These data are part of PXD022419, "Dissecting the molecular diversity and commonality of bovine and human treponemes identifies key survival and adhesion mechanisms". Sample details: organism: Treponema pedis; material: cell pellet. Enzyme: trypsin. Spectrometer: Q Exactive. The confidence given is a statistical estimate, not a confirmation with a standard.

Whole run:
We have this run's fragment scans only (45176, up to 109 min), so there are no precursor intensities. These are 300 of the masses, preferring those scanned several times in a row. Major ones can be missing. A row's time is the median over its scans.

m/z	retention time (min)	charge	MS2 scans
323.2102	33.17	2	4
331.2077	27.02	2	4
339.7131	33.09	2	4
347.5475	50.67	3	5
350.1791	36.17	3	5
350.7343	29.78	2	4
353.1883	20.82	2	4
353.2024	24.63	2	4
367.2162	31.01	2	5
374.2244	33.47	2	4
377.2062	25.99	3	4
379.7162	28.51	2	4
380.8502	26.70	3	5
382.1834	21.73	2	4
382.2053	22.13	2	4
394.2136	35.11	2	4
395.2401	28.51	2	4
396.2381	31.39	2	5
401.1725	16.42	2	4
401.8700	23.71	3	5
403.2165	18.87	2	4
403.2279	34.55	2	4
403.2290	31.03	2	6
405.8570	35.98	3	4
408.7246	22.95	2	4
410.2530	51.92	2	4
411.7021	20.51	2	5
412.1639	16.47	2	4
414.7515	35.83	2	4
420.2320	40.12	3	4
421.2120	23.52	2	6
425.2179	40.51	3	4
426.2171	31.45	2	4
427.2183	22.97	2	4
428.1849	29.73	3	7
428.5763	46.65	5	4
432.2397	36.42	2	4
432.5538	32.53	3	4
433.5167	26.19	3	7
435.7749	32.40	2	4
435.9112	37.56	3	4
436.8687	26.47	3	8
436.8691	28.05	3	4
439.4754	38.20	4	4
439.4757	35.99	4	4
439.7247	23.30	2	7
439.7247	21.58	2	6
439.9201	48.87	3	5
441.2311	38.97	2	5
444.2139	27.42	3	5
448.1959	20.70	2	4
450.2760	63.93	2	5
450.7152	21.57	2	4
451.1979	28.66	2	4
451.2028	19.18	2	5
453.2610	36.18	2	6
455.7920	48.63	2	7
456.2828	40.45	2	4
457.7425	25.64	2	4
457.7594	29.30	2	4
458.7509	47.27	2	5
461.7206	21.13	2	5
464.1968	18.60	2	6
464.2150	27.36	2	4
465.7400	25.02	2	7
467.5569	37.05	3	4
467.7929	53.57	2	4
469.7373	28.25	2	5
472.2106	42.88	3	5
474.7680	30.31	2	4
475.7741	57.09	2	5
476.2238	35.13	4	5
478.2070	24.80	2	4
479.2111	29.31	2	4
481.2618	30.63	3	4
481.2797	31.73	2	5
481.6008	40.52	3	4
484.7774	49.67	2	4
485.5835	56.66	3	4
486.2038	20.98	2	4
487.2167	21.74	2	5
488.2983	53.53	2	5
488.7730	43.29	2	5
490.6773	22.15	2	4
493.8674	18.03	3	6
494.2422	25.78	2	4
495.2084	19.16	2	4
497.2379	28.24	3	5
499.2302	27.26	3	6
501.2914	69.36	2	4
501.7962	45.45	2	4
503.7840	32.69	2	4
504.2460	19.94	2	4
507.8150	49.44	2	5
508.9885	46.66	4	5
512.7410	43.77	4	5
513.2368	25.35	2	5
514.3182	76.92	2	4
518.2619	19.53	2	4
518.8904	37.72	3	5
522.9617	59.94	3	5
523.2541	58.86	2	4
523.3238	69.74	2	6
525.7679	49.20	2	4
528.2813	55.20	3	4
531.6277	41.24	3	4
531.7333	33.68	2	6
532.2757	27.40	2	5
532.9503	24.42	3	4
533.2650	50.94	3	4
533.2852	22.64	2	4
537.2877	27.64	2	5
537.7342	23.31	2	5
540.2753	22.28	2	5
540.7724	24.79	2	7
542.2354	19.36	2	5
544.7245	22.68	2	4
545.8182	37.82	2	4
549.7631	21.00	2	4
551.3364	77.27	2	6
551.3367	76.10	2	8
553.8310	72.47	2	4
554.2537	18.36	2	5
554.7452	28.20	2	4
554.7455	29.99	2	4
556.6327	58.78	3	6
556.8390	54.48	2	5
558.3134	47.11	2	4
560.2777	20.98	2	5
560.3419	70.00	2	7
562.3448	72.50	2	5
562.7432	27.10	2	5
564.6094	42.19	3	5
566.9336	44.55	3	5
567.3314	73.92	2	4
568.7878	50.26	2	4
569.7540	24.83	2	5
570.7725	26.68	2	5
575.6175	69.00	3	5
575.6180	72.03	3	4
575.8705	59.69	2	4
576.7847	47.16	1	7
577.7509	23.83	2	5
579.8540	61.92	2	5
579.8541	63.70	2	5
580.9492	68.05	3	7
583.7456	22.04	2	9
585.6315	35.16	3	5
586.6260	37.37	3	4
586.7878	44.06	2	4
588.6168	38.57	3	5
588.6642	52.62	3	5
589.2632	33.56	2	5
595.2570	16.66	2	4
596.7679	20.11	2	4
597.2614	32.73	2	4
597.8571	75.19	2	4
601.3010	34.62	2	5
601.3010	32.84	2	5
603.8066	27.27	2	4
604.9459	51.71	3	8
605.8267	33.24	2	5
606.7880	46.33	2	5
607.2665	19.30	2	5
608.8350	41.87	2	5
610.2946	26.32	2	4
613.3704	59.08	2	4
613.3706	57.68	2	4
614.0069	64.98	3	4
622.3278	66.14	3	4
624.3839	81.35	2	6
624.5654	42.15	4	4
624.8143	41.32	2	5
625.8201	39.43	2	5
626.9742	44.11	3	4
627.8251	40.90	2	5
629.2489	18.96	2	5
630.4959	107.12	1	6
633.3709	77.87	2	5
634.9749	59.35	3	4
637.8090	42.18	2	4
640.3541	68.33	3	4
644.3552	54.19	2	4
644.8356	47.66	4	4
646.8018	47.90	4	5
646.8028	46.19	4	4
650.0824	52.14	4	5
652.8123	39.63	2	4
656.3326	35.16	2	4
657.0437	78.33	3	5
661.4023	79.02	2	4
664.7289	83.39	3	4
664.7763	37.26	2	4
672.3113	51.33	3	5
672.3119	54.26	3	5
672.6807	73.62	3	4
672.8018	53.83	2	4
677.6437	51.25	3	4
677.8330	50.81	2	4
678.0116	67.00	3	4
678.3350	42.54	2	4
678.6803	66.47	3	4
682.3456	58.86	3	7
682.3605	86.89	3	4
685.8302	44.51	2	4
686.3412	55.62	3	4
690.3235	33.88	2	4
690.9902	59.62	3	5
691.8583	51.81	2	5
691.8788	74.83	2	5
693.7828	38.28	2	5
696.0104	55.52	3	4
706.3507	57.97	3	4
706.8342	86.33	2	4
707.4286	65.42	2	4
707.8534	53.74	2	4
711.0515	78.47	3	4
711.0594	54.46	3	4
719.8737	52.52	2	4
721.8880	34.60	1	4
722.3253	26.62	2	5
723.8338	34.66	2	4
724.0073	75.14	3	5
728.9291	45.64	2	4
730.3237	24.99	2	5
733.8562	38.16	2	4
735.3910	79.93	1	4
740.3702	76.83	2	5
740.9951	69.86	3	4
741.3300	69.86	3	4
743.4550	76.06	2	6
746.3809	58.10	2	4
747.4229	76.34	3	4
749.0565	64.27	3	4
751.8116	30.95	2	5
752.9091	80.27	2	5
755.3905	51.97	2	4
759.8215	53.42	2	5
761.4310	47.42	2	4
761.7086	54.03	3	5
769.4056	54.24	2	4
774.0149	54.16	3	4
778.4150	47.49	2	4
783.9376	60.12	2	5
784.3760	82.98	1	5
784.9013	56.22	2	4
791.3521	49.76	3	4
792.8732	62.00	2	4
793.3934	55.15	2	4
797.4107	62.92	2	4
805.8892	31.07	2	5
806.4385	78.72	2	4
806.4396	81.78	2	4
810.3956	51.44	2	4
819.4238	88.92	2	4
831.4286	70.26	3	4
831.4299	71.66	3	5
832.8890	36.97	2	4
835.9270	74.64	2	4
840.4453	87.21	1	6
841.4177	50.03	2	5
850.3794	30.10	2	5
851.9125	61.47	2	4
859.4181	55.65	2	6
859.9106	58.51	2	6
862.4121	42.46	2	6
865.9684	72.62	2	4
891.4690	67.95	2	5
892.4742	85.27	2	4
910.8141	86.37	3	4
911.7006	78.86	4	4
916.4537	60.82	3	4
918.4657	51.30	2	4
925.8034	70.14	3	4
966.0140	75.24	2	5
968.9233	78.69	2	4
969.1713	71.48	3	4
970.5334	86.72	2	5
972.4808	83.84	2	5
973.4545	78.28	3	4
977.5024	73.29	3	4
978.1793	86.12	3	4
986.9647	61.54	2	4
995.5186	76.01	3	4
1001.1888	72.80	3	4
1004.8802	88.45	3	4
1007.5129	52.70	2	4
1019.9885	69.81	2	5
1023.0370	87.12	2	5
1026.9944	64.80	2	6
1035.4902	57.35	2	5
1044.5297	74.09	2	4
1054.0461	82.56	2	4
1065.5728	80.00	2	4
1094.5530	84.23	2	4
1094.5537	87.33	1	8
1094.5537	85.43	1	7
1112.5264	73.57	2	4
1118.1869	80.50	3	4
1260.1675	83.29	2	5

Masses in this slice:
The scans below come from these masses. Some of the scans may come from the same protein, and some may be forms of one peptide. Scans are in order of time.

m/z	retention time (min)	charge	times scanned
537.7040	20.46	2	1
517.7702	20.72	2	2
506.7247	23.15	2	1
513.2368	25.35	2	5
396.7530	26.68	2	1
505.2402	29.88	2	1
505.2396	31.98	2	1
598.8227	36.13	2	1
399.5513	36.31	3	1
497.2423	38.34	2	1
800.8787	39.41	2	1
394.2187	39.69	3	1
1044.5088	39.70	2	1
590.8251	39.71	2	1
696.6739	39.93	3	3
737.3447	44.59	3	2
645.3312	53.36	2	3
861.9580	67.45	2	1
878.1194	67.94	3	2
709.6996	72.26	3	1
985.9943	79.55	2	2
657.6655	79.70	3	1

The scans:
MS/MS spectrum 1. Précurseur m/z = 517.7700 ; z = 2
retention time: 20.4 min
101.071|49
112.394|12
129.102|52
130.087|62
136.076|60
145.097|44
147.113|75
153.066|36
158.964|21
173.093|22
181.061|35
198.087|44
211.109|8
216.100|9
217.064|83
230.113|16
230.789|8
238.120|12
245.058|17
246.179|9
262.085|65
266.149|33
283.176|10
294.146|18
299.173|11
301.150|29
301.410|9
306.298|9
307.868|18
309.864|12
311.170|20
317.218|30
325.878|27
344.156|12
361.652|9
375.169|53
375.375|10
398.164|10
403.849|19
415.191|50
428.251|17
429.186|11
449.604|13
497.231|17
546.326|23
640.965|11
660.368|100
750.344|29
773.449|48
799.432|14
Call: M(+15.99)NINTQAVK
Probability: 0.99
Annotated peaks: {"imm. Q": 101.071, "y1-H2O": 129.102, "y1-NH3": 130.087, "y1": 147.113, "b2-CH4SO": 198.087, "b2-NH3": 245.058, "y2": 246.179, "b2": 262.085, "QAV internal": 299.173, "TQA internal": 301.150, "b3-CH4SO": 311.170, "y3": 317.218, "NTQ internal": 344.156, "b3": 375.169, "NTQA internal": 415.191, "y4-NH3": 428.251, "y5": 546.326, "y6": 660.368, "y7": 773.449}

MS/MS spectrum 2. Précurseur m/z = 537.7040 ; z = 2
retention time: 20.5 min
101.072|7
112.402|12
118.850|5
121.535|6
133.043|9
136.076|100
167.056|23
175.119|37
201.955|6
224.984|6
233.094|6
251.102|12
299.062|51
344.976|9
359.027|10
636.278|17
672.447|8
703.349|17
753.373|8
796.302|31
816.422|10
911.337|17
Call: YDC(+57.02)SQMDR
Probability: 0.90
Annotated peaks: {"imm. Q": 101.072, "imm. C(cam)": 133.043, "imm. Y": 136.076, "y1": 175.119, "a2": 251.102, "y5": 636.278, "y6": 796.302, "y7": 911.337}

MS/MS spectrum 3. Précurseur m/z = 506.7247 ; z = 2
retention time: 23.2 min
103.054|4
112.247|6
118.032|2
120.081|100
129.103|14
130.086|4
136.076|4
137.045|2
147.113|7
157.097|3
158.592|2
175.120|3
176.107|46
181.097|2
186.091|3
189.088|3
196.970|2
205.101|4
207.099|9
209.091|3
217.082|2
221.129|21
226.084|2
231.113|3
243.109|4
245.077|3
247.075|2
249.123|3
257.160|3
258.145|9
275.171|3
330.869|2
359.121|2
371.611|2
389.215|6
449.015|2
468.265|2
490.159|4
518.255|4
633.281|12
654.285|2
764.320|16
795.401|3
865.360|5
Call: FTMDENQK
Probability: 0.99
Annotated peaks: {"imm. F": 120.081, "y1-H2O": 129.103, "y1-NH3": 130.086, "y1": 147.113, "DE-CO internal": 217.082, "a2": 221.129, "b2-H2O": 231.113, "NQ internal": 243.109, "DE internal": 245.077, "MD internal": 247.075, "b2": 249.123, "y2-H2O": 257.160, "y2-NH3": 258.145, "y2": 275.171, "DEN internal": 359.121, "y3": 389.215, "MDEN internal": 490.159, "y4": 518.255, "y5": 633.281, "y6": 764.320, "y7": 865.360}

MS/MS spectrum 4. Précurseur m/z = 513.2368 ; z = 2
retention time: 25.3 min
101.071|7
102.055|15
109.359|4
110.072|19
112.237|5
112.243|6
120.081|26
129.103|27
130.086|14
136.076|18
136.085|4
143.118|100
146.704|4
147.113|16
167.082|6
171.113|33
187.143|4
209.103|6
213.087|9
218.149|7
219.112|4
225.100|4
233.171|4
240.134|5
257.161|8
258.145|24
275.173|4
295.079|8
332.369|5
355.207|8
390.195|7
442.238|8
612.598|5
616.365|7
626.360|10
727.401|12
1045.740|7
Call: M(+15.99)M(+15.99)DIIDQK
Probability: 0.99
Annotated peaks: {"imm. Q": 101.071, "y1-H2O": 129.103, "y1-NH3": 130.086, "y1": 147.113, "y2-H2O": 257.161, "y2-NH3": 258.145, "y2": 275.173, "b2": 295.079, "y3": 390.195, "y5": 616.365}

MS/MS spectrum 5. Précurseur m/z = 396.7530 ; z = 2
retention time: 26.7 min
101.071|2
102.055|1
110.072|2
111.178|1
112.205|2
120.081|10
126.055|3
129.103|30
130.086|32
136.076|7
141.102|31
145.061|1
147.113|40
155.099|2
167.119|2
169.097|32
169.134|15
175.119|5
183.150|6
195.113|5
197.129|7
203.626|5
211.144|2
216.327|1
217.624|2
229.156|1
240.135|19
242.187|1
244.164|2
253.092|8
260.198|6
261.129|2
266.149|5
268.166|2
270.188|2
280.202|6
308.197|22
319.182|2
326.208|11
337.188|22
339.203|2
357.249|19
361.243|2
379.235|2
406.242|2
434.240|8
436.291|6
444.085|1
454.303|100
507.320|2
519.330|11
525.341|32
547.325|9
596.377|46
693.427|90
Call: VPAAPPIK
Probability: 0.99
Annotated peaks: {"y1-H2O": 129.103, "y1-NH3": 130.086, "PA-CO internal": 141.102, "y1": 147.113, "PP-CO internal": 167.119, "PA internal": 169.097, "a2": 169.134, "PI-CO internal": 183.150, "PP internal": 195.113, "b2": 197.129, "PI internal": 211.144, "PAA internal": 240.135, "y2-H2O": 242.187, "y2": 260.198, "APP internal": 266.149, "b3": 268.166, "PPI internal": 308.197, "PAAP internal": 337.188, "b4": 339.203, "y3": 357.249, "APPI internal": 379.235, "PAAPP internal": 434.240, "y4-H2O": 436.291, "y4": 454.303, "y5": 525.341, "PAAPPI internal": 547.325, "y6": 596.377, "y7": 693.427}

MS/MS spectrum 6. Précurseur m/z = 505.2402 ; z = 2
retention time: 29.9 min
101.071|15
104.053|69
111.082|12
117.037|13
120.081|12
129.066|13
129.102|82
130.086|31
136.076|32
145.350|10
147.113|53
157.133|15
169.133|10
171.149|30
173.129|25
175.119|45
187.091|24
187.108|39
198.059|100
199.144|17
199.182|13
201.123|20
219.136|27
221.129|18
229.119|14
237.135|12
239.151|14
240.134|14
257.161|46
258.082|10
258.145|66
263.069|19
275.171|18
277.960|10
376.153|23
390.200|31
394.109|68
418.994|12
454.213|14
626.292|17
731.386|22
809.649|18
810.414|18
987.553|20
Against scan 4, the neutral mass is about 15.99 Da lighter. The peaks in common include that scan's y1, y2 and y3.
Call: M(+15.99)MDIIDQK
Probability: 0.80
Runners-up: MM(+15.99)DIIDQK - 0.20
Annotated peaks (top candidate): {"imm. Q": 101.071, "imm. M": 104.053, "y1-H2O": 129.102, "y1-NH3": 130.086, "y1": 147.113, "y2-H2O": 257.161, "y2-NH3": 258.145, "y2": 275.171, "y3": 390.200, "b3": 394.109, "y6": 731.386}

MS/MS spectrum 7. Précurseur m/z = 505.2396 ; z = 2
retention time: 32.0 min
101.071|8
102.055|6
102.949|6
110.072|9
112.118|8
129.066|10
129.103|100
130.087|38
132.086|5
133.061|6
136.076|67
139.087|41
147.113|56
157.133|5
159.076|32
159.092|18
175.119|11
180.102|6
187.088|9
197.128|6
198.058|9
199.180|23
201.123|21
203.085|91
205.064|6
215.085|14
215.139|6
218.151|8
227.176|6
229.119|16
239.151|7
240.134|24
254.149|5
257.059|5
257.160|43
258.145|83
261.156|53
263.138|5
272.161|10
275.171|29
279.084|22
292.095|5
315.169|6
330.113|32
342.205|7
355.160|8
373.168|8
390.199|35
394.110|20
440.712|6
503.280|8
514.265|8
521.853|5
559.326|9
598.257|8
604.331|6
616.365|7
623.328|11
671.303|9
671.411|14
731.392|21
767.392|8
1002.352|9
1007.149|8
Relative to scan 4, this peptide measures about 15.99 Da lighter. Shared peaks include that scan's y1, y2, y3 and y5. Moved by the same mass: scan 4's b2 to 279.084.
Call: M(+15.99)MDIIDQK
Probability: 0.70
Runners-up: MM(+15.99)DIIDQK - 0.30
Annotated peaks (top candidate): {"imm. Q": 101.071, "y1-H2O": 129.103, "y1-NH3": 130.087, "y1": 147.113, "b2-CH4SO": 215.085, "y2-H2O": 257.160, "y2-NH3": 258.145, "y2": 275.171, "b2": 279.084, "b3-CH4SO": 330.113, "DII internal": 342.205, "y3-NH3": 373.168, "y3": 390.199, "b3": 394.110, "y4": 503.280, "y5": 616.365, "b6-CH4SO": 671.303, "y6": 731.392}

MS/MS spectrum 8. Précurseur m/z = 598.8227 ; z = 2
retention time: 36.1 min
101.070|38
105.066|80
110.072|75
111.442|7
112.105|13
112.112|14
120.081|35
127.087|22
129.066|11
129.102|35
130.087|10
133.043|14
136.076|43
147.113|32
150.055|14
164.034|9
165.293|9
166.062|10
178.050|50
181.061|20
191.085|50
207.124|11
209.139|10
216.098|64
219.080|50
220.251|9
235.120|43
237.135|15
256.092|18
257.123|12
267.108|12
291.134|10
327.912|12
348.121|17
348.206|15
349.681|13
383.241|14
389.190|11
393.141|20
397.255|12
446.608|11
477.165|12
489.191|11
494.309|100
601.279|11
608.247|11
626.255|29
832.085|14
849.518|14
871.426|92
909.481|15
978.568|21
Call: M(+15.99)AEEIIPHLK
Probability: 0.99
Annotated peaks: {"imm. H": 110.072, "y1-H2O": 129.102, "y1-NH3": 130.087, "y1": 147.113, "a2": 191.085, "b2": 219.080, "b3": 348.121, "y3": 397.255, "b4": 477.165, "y4": 494.309, "y7": 849.518, "y8": 978.568}

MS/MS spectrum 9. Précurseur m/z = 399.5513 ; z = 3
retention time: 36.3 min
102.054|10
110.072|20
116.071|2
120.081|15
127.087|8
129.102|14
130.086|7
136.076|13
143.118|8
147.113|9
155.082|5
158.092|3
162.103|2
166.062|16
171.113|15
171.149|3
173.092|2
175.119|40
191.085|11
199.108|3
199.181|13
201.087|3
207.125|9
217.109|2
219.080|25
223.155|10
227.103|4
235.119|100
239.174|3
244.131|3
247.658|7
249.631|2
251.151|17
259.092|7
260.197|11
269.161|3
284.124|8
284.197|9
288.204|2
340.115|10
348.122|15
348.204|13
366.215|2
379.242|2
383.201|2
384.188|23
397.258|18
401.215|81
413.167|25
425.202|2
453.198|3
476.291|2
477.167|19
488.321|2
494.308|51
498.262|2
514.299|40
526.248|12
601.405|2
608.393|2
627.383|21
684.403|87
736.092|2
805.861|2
The same neutral mass as scan 8, at another charge and at about the same time. Recurring here: that scan's b2, b3, b4, y1, y3 and y4.
Call: M(+15.99)AEEIIPHLK
Probability: 0.99
Annotated peaks: {"imm. E": 102.054, "imm. H": 110.072, "y1-H2O": 129.102, "y1-NH3": 130.086, "y1": 147.113, "b2-CH4SO": 155.082, "a2": 191.085, "b2": 219.080, "y4++": 247.658, "y2": 260.197, "b3-CH4SO": 284.124, "b3": 348.122, "IPH internal": 348.204, "y3-H2O": 379.242, "y3": 397.258, "b4-CH4SO": 413.167, "b4": 477.167, "y4": 494.308, "b5-CH4SO": 526.248}
Likely also present: LGIIPER [z=2] - b2 171.113, y1 175.119, b3 284.197, y3 401.215, y4 514.299, y5 627.383, y6 684.403

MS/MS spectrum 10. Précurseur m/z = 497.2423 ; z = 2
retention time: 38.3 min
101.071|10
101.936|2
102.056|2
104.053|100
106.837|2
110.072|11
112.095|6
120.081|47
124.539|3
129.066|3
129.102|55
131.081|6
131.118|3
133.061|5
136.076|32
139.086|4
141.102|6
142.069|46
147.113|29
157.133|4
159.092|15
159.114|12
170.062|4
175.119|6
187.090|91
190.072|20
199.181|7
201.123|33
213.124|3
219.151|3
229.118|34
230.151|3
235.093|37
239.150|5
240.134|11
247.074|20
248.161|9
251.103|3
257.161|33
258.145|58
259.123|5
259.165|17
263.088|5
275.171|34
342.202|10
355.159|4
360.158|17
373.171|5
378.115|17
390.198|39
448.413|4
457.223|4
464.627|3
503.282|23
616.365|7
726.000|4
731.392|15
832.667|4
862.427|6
Compared with scan 4, this peptide measures about 31.99 Da lighter. Shared peaks include that scan's y1, y2, y3 and y5. Shifted by that mass: that scan's b2 to 263.088.
Call: MMDIIDQK
Probability: 0.99
Annotated peaks: {"imm. Q": 101.071, "imm. M": 104.053, "y1-H2O": 129.102, "y1": 147.113, "a2": 235.093, "y2-H2O": 257.161, "y2-NH3": 258.145, "b2": 263.088, "y2": 275.171, "DII internal": 342.202, "MDI internal": 360.158, "y3-NH3": 373.171, "b3": 378.115, "y3": 390.198, "y4": 503.282, "y5": 616.365, "y6": 731.392, "y7": 862.427}

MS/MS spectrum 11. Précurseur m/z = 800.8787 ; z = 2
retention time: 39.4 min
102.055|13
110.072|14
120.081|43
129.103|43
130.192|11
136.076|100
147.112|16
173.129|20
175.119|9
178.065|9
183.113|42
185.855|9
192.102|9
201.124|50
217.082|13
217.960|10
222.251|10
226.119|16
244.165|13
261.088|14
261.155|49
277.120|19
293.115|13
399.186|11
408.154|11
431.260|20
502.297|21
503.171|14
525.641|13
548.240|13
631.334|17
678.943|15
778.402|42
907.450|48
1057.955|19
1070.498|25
Call: ISSENYEFEAGINK
Probability: 0.99
Annotated peaks: {"imm. E": 102.055, "imm. F": 120.081, "y1-H2O": 129.103, "imm. Y": 136.076, "y1": 147.112, "a2": 173.129, "b2-H2O": 183.113, "b2": 201.124, "SE internal": 217.082, "y2": 261.155, "EF internal": 277.120, "YE internal": 293.115, "b4-H2O": 399.186, "y4": 431.260, "y5": 502.297, "y6": 631.334, "y7": 778.402, "y8": 907.450}

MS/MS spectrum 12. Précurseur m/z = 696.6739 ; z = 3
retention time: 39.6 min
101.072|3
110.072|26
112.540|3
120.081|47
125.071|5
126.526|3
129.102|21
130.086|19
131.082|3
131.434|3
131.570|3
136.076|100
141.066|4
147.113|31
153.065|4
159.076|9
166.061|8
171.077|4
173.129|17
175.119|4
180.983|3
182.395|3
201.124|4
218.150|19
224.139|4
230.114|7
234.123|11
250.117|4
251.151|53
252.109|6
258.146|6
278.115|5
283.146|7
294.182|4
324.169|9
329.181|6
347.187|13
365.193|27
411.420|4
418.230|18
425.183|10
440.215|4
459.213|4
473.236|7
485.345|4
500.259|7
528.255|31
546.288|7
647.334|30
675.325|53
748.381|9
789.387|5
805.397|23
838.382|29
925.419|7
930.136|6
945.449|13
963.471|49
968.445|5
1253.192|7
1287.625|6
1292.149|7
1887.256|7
Call: LHNYFYSTVGTGTTQAEAK
Probability: 0.99
Annotated peaks: {"imm. Q": 101.072, "imm. H": 110.072, "imm. F": 120.081, "y1-H2O": 129.102, "y1-NH3": 130.086, "GT-CO internal": 131.082, "imm. Y": 136.076, "GT-H2O internal": 141.066, "y1": 147.113, "GT internal": 159.076, "y2-NH3": 201.124, "y2": 218.150, "TQ internal": 230.114, "NY-CO internal": 250.117, "b2": 251.151, "HN internal": 252.109, "TVG internal": 258.146, "NY internal": 278.115, "y6++": 324.169, "y3-H2O": 329.181, "y3": 347.187, "b3": 365.193, "y4": 418.230, "NYF internal": 425.183, "y10-H2O++": 473.236, "a4": 500.259, "b4": 528.255, "y5": 546.288, "y6": 647.334, "b5": 675.325, "y7": 748.381, "y8": 805.397, "b6": 838.382, "b7": 925.419, "y10-H2O": 945.449, "y10": 963.471}

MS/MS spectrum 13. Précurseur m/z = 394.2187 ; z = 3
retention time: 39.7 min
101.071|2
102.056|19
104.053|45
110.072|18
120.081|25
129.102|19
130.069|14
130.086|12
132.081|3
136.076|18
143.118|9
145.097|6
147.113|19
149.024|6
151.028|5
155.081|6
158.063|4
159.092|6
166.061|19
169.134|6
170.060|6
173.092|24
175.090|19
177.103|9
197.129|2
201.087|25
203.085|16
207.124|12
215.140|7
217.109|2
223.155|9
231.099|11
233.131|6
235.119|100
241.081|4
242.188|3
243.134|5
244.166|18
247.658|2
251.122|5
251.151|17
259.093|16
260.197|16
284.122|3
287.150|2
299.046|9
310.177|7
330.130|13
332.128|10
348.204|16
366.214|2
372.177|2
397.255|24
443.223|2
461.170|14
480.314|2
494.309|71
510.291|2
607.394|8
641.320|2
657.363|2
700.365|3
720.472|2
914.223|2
Compared with scan 8, the neutral mass is about 16.00 Da lighter. The peaks in common include scan 8's y1, y3 and y4. Shifted by that mass: that scan's b2 to 203.085, b3 to 332.128, b4 to 461.170.
Call: MAEEIIPHLK
Probability: 0.99
Annotated peaks: {"imm. E": 102.056, "imm. M": 104.053, "imm. H": 110.072, "y1-H2O": 129.102, "y1-NH3": 130.086, "y1": 147.113, "a2": 175.090, "b2": 203.085, "y2-H2O": 242.188, "y4++": 247.658, "y2": 260.197, "AEE internal": 330.130, "b3": 332.128, "IPH internal": 348.204, "EEI internal": 372.177, "y3": 397.255, "b4": 461.170, "y4": 494.309, "y5": 607.394, "y6": 720.472}

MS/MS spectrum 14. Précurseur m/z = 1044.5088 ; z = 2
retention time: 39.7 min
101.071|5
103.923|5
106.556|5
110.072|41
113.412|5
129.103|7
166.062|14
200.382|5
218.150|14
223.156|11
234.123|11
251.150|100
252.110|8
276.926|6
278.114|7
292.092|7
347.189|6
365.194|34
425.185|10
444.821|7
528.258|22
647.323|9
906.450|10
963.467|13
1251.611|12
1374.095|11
The same neutral mass as scan 12, at another charge and at about the same time. Shared peaks include that scan's b2, b3, b4, y2, y3, y6 and y10.
Call: LHNYFYSTVGTGTTQAEAK
Probability: 0.90
Annotated peaks: {"imm. Q": 101.071, "imm. H": 110.072, "y1-H2O": 129.103, "y2": 218.150, "a2": 223.156, "b2": 251.150, "HN internal": 252.110, "NY internal": 278.114, "y3": 347.189, "b3": 365.194, "NYF internal": 425.185, "b4": 528.258, "y6": 647.323, "y9": 906.450, "y10": 963.467}

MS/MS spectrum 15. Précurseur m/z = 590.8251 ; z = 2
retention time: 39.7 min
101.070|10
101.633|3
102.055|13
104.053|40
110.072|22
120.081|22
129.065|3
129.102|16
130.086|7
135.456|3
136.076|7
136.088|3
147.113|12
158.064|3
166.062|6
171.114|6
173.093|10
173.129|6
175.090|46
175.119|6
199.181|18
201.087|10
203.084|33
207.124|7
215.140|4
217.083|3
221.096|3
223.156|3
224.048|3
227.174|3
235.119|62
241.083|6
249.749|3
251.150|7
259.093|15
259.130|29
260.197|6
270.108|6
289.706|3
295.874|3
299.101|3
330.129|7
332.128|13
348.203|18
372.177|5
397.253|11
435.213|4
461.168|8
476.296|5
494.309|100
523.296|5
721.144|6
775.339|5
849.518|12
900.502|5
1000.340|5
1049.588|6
The same neutral mass as scan 13, in a different charge state and at about the same time. Recurring here: that scan's b2, b3, b4, y1, y2, y3 and y4.
Call: MAEEIIPHLK
Probability: 0.99
Annotated peaks: {"imm. E": 102.055, "imm. M": 104.053, "imm. H": 110.072, "y1-H2O": 129.102, "y1-NH3": 130.086, "y1": 147.113, "AE-CO internal": 173.093, "a2": 175.090, "II-CO internal": 199.181, "AE internal": 201.087, "b2": 203.084, "PH-CO internal": 207.124, "HL-CO internal": 223.156, "II internal": 227.174, "PH internal": 235.119, "EE-H2O internal": 241.083, "HL internal": 251.150, "EE internal": 259.093, "y2": 260.197, "AEE internal": 330.129, "b3": 332.128, "IPH internal": 348.203, "EEI internal": 372.177, "y3": 397.253, "b4": 461.168, "y4-H2O": 476.296, "y4": 494.309, "y7": 849.518, "y9": 1049.588}

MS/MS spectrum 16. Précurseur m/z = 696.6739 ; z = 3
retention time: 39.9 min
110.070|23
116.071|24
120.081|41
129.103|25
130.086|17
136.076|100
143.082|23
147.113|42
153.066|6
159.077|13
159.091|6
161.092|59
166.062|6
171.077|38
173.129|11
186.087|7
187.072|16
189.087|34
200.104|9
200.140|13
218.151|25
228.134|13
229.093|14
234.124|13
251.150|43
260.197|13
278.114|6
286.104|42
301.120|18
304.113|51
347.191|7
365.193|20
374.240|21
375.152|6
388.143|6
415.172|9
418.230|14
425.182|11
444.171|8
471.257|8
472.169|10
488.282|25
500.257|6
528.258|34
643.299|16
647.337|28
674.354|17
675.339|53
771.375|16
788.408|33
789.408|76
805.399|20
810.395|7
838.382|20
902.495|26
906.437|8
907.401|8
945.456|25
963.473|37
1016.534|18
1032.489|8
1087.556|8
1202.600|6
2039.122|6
Same precursor as scan 12 and at about the same time. Recurring here: that scan's b6, y1, y2, y3, y4, y6, y8 and y10.
Call: LHNYFYSTVGTGTTQAEAK
Probability: 0.99
Annotated peaks: {"imm. H": 110.070, "imm. F": 120.081, "y1-H2O": 129.103, "y1-NH3": 130.086, "imm. Y": 136.076, "y1": 147.113, "y2-H2O": 200.140, "y2": 218.151, "b2": 251.150, "y3": 347.191, "b3": 365.193, "HNY internal": 415.172, "y4": 418.230, "NYF internal": 425.182, "b4": 528.258, "y6": 647.337, "y8": 805.399, "a6": 810.395, "b6": 838.382, "y9": 906.437, "b7-H2O": 907.401, "y10-H2O": 945.456, "y10": 963.473}
Likely also present: TSDANINWNNLK [z=2] - b2 189.087, y2 260.197, b3 304.113, y3 374.240, b4 375.152, y4 488.282, y6 788.408

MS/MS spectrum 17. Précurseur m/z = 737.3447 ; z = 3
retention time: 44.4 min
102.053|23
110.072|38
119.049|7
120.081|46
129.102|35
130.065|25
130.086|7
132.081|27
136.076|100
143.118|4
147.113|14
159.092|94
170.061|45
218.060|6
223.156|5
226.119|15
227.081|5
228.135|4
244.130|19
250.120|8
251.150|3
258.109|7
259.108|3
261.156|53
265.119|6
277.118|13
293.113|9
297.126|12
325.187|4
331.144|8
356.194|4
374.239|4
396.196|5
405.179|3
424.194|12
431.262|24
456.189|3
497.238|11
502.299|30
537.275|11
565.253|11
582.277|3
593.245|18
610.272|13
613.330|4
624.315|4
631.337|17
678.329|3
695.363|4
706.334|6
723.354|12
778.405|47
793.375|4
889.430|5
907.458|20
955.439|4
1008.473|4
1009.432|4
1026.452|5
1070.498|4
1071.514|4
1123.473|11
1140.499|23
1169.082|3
Compared with scan 11, the neutral mass is about 609.27 Da heavier. Shared peaks include that scan's y1, y2, y4, y5, y6, y7 and y8.
Call: WGGTAHISSENYEFEAGINK
Probability: 0.99
Annotated peaks: {"imm. E": 102.053, "imm. H": 110.072, "imm. F": 120.081, "y1-H2O": 129.102, "y1-NH3": 130.086, "imm. Y": 136.076, "y1": 147.113, "imm. W": 159.092, "HI-CO internal": 223.156, "IN internal": 228.135, "y2-NH3": 244.130, "HI internal": 251.150, "EAG internal": 258.109, "EF-H2O internal": 259.108, "y2": 261.156, "YE-CO internal": 265.119, "EF internal": 277.118, "YE internal": 293.113, "AGIN internal": 356.194, "y3": 374.239, "y4": 431.262, "y5": 502.299, "a6": 582.277, "b6": 610.272, "y6-H2O": 613.330, "y6": 631.337, "a7": 695.363, "b7": 723.354, "y7": 778.405, "y8-H2O": 889.430, "y8": 907.458, "y17++": 955.439, "b10-H2O": 1008.473, "b10": 1026.452, "y9": 1070.498, "b11-NH3": 1123.473, "b11": 1140.499}

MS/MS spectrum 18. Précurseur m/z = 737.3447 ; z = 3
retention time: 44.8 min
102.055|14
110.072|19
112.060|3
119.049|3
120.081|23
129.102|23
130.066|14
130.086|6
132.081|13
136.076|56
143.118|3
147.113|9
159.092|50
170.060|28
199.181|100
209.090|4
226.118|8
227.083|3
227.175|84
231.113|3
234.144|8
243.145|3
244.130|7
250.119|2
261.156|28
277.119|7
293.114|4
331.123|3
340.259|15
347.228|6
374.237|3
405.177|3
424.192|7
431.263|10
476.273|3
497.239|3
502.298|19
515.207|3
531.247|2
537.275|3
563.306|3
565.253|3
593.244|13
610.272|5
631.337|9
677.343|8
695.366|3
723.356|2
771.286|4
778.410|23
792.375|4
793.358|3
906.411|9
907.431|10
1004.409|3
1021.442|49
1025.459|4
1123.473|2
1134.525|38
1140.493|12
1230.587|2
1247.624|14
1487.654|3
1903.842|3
The same precursor as scan 17 and at about the same time. The peaks in common include scan 17's b11, y1, y2, y3, y4, y5, y6 and y7.
Call: WGGTAHISSENYEFEAGINK
Probability: 0.99
Annotated peaks: {"imm. E": 102.055, "imm. H": 110.072, "imm. F": 120.081, "y1-H2O": 129.102, "y1-NH3": 130.086, "imm. Y": 136.076, "y1": 147.113, "imm. W": 159.092, "y2-H2O": 243.145, "y2-NH3": 244.130, "y2": 261.156, "SEN internal": 331.123, "y3": 374.237, "FEAG internal": 405.177, "y4": 431.263, "y5": 502.298, "b6": 610.272, "y6": 631.337, "b7": 723.356, "y7": 778.410, "b8-H2O": 792.375, "b11-NH3": 1123.473, "b11": 1140.493, "y13": 1487.654}
Likely also present: LIIIDNDNSELSK [z=2] - b2 227.175, y2 234.144, b3 340.259, y3 347.228, y4 476.273, y5 563.306, y6 677.343, y8 906.411, y9 1021.442, y10 1134.525

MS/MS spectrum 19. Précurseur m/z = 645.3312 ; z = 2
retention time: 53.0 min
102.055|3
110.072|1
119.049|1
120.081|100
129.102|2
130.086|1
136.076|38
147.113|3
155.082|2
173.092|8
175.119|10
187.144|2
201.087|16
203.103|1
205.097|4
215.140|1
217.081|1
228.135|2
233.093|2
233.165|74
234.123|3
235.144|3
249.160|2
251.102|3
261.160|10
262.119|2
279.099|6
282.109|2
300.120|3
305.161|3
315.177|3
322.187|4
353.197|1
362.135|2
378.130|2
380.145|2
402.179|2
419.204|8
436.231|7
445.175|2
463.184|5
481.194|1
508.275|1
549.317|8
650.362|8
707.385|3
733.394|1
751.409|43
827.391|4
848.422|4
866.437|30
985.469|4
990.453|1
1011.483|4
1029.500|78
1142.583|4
Call: FIYDTTINFR
Probability: 0.99
Annotated peaks: {"imm. F": 120.081, "imm. Y": 136.076, "y1": 175.119, "TI-CO internal": 187.144, "TT internal": 203.103, "TI internal": 215.140, "DT internal": 217.081, "IN internal": 228.135, "a2": 233.165, "NF-CO internal": 234.123, "YD-CO internal": 251.102, "b2": 261.160, "NF internal": 262.119, "YD internal": 279.099, "y2-NH3": 305.161, "y2": 322.187, "YDT-H2O internal": 362.135, "YDT internal": 380.145, "y3-NH3": 419.204, "y3": 436.231, "YDTT internal": 481.194, "y4": 549.317, "y5": 650.362, "y6-H2O": 733.394, "y6": 751.409, "y7-H2O": 848.422, "y7": 866.437, "y8-H2O": 1011.483, "y8": 1029.500, "y9": 1142.583}

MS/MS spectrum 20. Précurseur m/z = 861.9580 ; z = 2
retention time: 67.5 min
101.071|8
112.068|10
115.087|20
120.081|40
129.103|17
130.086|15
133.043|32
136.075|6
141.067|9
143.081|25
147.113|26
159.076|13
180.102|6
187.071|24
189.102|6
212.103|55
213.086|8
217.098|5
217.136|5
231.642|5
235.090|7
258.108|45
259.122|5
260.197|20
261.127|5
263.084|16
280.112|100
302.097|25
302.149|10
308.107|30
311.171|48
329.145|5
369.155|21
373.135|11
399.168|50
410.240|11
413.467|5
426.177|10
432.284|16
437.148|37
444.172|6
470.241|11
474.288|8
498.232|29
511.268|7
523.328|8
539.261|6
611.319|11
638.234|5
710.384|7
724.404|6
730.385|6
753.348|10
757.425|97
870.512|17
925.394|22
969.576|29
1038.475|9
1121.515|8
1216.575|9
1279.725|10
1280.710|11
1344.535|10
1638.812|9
Call: AADADPNVVLPWDVLK
Probability: 0.99
Annotated peaks: {"a2": 115.087, "y1-H2O": 129.103, "y1-NH3": 130.086, "b2": 143.081, "y1": 147.113, "b3": 258.108, "y2": 260.197, "DAD internal": 302.097, "PNV internal": 311.171, "b4": 329.145, "ADAD internal": 373.135, "PWD internal": 399.168, "PNVV internal": 410.240, "b5": 444.172, "y4": 474.288, "PWDV internal": 498.232, "PWDVL internal": 611.319, "y13-H2O++": 724.404, "y6": 757.425, "y7": 870.512, "y8": 969.576}

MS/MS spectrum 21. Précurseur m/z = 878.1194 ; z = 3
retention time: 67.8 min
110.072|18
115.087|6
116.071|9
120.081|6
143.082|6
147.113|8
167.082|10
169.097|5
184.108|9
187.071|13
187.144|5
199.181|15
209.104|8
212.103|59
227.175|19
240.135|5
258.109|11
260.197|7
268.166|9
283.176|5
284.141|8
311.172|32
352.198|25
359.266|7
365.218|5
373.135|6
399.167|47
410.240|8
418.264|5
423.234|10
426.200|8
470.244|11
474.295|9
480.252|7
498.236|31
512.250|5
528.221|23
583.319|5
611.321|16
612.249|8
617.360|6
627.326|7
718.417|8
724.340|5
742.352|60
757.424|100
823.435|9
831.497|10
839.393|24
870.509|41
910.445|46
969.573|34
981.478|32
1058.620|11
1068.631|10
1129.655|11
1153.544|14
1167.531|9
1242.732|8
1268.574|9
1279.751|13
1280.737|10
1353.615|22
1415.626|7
Compared with scan 20, this peptide measures about 909.43 Da heavier. Recurring here: scan 20's y1, y2, y4, y6, y7 and y8. Moved by the same mass: scan 20's b3 to 1167.531 (b12 here), b5 to 1353.615 (b14 here).
Call: TIHAGFDPAAADADPNVVLPWDVLK
Probability: 0.99
Annotated peaks: {"imm. H": 110.072, "AA-CO internal": 115.087, "imm. F": 120.081, "AA internal": 143.082, "y1": 147.113, "PA internal": 169.097, "PN-CO internal": 184.108, "AD internal": 187.071, "a2": 187.144, "HA internal": 209.104, "PN internal": 212.103, "PAA internal": 240.135, "AAD internal": 258.109, "y2": 260.197, "PW internal": 284.141, "PNV internal": 311.172, "b3": 352.198, "y3": 359.266, "ADAD internal": 373.135, "PWD internal": 399.167, "PNVV internal": 410.240, "b4": 423.234, "DPNV internal": 426.200, "y4": 474.295, "b5": 480.252, "PWDV internal": 498.236, "LPWD internal": 512.250, "PWDVL internal": 611.321, "b6": 627.326, "b7-H2O": 724.340, "b7": 742.352, "y6": 757.424, "b8": 839.393, "y7": 870.509, "b9": 910.445, "y8": 969.573, "b10": 981.478, "y9": 1068.631, "b12": 1167.531, "y11": 1279.751, "b14": 1353.615}

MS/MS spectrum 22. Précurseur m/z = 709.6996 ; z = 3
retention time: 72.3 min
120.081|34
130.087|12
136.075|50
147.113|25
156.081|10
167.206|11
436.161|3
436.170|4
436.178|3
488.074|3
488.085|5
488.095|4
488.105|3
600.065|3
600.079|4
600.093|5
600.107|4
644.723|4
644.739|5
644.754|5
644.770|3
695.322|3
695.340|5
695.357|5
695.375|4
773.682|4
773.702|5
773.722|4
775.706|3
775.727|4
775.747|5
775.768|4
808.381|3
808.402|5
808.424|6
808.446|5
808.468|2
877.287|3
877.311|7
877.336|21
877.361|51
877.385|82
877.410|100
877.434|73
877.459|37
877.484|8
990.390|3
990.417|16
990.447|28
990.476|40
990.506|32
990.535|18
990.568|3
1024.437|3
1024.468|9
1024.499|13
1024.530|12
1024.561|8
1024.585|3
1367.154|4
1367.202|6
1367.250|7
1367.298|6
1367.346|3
Call: RIEYAEDLITDIQC(+57.02)FIK
Probability: 0.90
Annotated peaks: {"imm. F": 120.081, "y1-NH3": 130.087, "imm. Y": 136.075, "y1": 147.113, "QC(+57.02)F internal": 436.170, "y5": 695.357, "y6": 808.446, "b7": 877.410, "b8": 990.476, "y8": 1024.499}

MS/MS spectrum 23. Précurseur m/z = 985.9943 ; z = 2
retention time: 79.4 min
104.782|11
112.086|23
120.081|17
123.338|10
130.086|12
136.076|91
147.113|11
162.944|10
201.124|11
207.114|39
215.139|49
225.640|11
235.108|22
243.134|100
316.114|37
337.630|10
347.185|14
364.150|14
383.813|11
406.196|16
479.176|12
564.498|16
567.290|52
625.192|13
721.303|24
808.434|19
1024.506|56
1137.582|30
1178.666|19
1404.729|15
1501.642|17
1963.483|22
Against scan 22, the neutral mass is about 156.10 Da lighter. The peaks in common include that scan's y1, y6 and y8. Moved by the same mass: that scan's b7 to 721.303 (b6 here).
Call: IEYAEDLITDIQC(+57.02)FIK
Probability: 0.99
Annotated peaks: {"imm. F": 120.081, "y1-NH3": 130.086, "imm. Y": 136.076, "y1": 147.113, "YA-CO internal": 207.114, "a2": 215.139, "YA internal": 235.108, "b2": 243.134, "AED internal": 316.114, "EYA internal": 364.150, "b3": 406.196, "YAED internal": 479.176, "y4": 567.290, "b6": 721.303, "y6": 808.434, "y8": 1024.506, "y9": 1137.582}

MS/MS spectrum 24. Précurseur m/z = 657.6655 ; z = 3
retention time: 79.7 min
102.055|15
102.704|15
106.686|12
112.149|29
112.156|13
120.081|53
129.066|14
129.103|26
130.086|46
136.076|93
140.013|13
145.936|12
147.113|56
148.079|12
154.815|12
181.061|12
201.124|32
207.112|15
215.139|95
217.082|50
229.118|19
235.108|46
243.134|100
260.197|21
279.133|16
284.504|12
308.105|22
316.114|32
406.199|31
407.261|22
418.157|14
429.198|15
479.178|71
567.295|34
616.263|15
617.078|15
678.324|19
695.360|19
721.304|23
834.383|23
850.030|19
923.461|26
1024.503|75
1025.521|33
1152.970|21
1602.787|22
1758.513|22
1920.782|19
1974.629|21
The same neutral mass as scan 23, at another charge and at about the same time. The peaks in common include that scan's b2, b3, b6, y1, y4 and y8.
Call: IEYAEDLITDIQC(+57.02)FIK
Probability: 0.99
Annotated peaks: {"imm. E": 102.055, "imm. F": 120.081, "y1-H2O": 129.103, "y1-NH3": 130.086, "imm. Y": 136.076, "y1": 147.113, "DL-CO internal": 201.124, "YA-CO internal": 207.112, "a2": 215.139, "TD internal": 217.082, "DL internal": 229.118, "YA internal": 235.108, "b2": 243.134, "y2": 260.197, "C(+57.02)F internal": 308.105, "AED internal": 316.114, "b3": 406.199, "y3": 407.261, "AEDL internal": 429.198, "YAED internal": 479.178, "y4": 567.295, "y5-NH3": 678.324, "y5": 695.360, "b6": 721.304, "b7": 834.383, "y7": 923.461, "y8": 1024.503}

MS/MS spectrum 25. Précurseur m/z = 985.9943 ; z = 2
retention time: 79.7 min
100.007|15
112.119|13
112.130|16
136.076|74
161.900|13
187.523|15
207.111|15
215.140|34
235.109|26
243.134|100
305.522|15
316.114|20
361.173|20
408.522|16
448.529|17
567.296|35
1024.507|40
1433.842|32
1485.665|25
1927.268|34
The same precursor as scan 23 and at about the same time. Shared peaks include that scan's b2, y4 and y8.
Call: IEYAEDLITDIQC(+57.02)FIK
Probability: 0.60
Annotated peaks: {"imm. Y": 136.076, "YA-CO internal": 207.111, "a2": 215.140, "YA internal": 235.109, "b2": 243.134, "AED internal": 316.114, "y4": 567.296, "y8": 1024.507}

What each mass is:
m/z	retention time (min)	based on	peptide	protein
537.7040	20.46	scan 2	YDC(+57.02)SQMDR	Betaine reductase complex component B subunitgamma (S5ZRD6)
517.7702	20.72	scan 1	M(+15.99)NINTQAVK	Ribosomal subunit interface protein (S5ZPA6)
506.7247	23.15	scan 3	FTMDENQK	Ribosomal subunit interface protein (S5ZPA6)
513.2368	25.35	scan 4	M(+15.99)M(+15.99)DIIDQK	Ribosomal subunit interface protein (S5ZPA6)
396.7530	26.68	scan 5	VPAAPPIK	Betaine reductase complex component B subunitgamma (S5ZRD6)
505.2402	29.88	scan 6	M(+15.99)MDIIDQK (site uncertain)	Ribosomal subunit interface protein (S5ZPA6)
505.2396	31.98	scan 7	M(+15.99)MDIIDQK (site uncertain)	Ribosomal subunit interface protein (S5ZPA6)
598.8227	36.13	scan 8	M(+15.99)AEEIIPHLK	Betaine reductase complex component B subunitgamma (S5ZRD6)
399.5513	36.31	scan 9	M(+15.99)AEEIIPHLK	Betaine reductase complex component B subunitgamma (S5ZRD6)
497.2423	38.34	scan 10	MMDIIDQK	Ribosomal subunit interface protein (S5ZPA6)
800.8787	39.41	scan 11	ISSENYEFEAGINK	Ribosomal subunit interface protein (S5ZPA6)
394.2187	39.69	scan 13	MAEEIIPHLK	Betaine reductase complex component B subunitgamma (S5ZRD6)
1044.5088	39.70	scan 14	LHNYFYSTVGTGTTQAEAK	Betaine reductase complex component B subunitgamma (S5ZRD6)
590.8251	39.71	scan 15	MAEEIIPHLK	Betaine reductase complex component B subunitgamma (S5ZRD6)
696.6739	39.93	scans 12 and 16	LHNYFYSTVGTGTTQAEAK	Betaine reductase complex component B subunitgamma (S5ZRD6)
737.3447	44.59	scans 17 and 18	WGGTAHISSENYEFEAGINK	Ribosomal subunit interface protein (S5ZPA6)
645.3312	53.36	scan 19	FIYDTTINFR	Ribosomal subunit interface protein (S5ZPA6)
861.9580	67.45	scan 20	AADADPNVVLPWDVLK	Betaine reductase complex component B subunitgamma (S5ZRD6)
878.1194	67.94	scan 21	TIHAGFDPAAADADPNVVLPWDVLK	Betaine reductase complex component B subunitgamma (S5ZRD6)
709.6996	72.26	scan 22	RIEYAEDLITDIQC(+57.02)FIK	Ribosomal subunit interface protein (S5ZPA6)
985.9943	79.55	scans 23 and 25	IEYAEDLITDIQC(+57.02)FIK	Ribosomal subunit interface protein (S5ZPA6)
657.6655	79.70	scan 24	IEYAEDLITDIQC(+57.02)FIK	Ribosomal subunit interface protein (S5ZPA6)

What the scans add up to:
- Scans 1, 3, 4, 6, 7, 10, 11, 17, 18, 19, 22, 23 and 24: 8 peptides of Ribosomal subunit interface protein (TPE_1978, S5ZPA6, Treponema pedis). These scans cover residues 14-30, 39-55 and 60-97 of its 109 residues. Scan 25 may belong here too.
- Scans 2, 5, 8, 9, 12, 13, 14, 15, 16, 20 and 21: 6 peptides of Betaine reductase complex component B subunitgamma (TPE_0062, S5ZRD6, Treponema pedis). These scans cover residues 214-221, 256-263, 271-295, 306-324 and 326-335 of its 347 residues.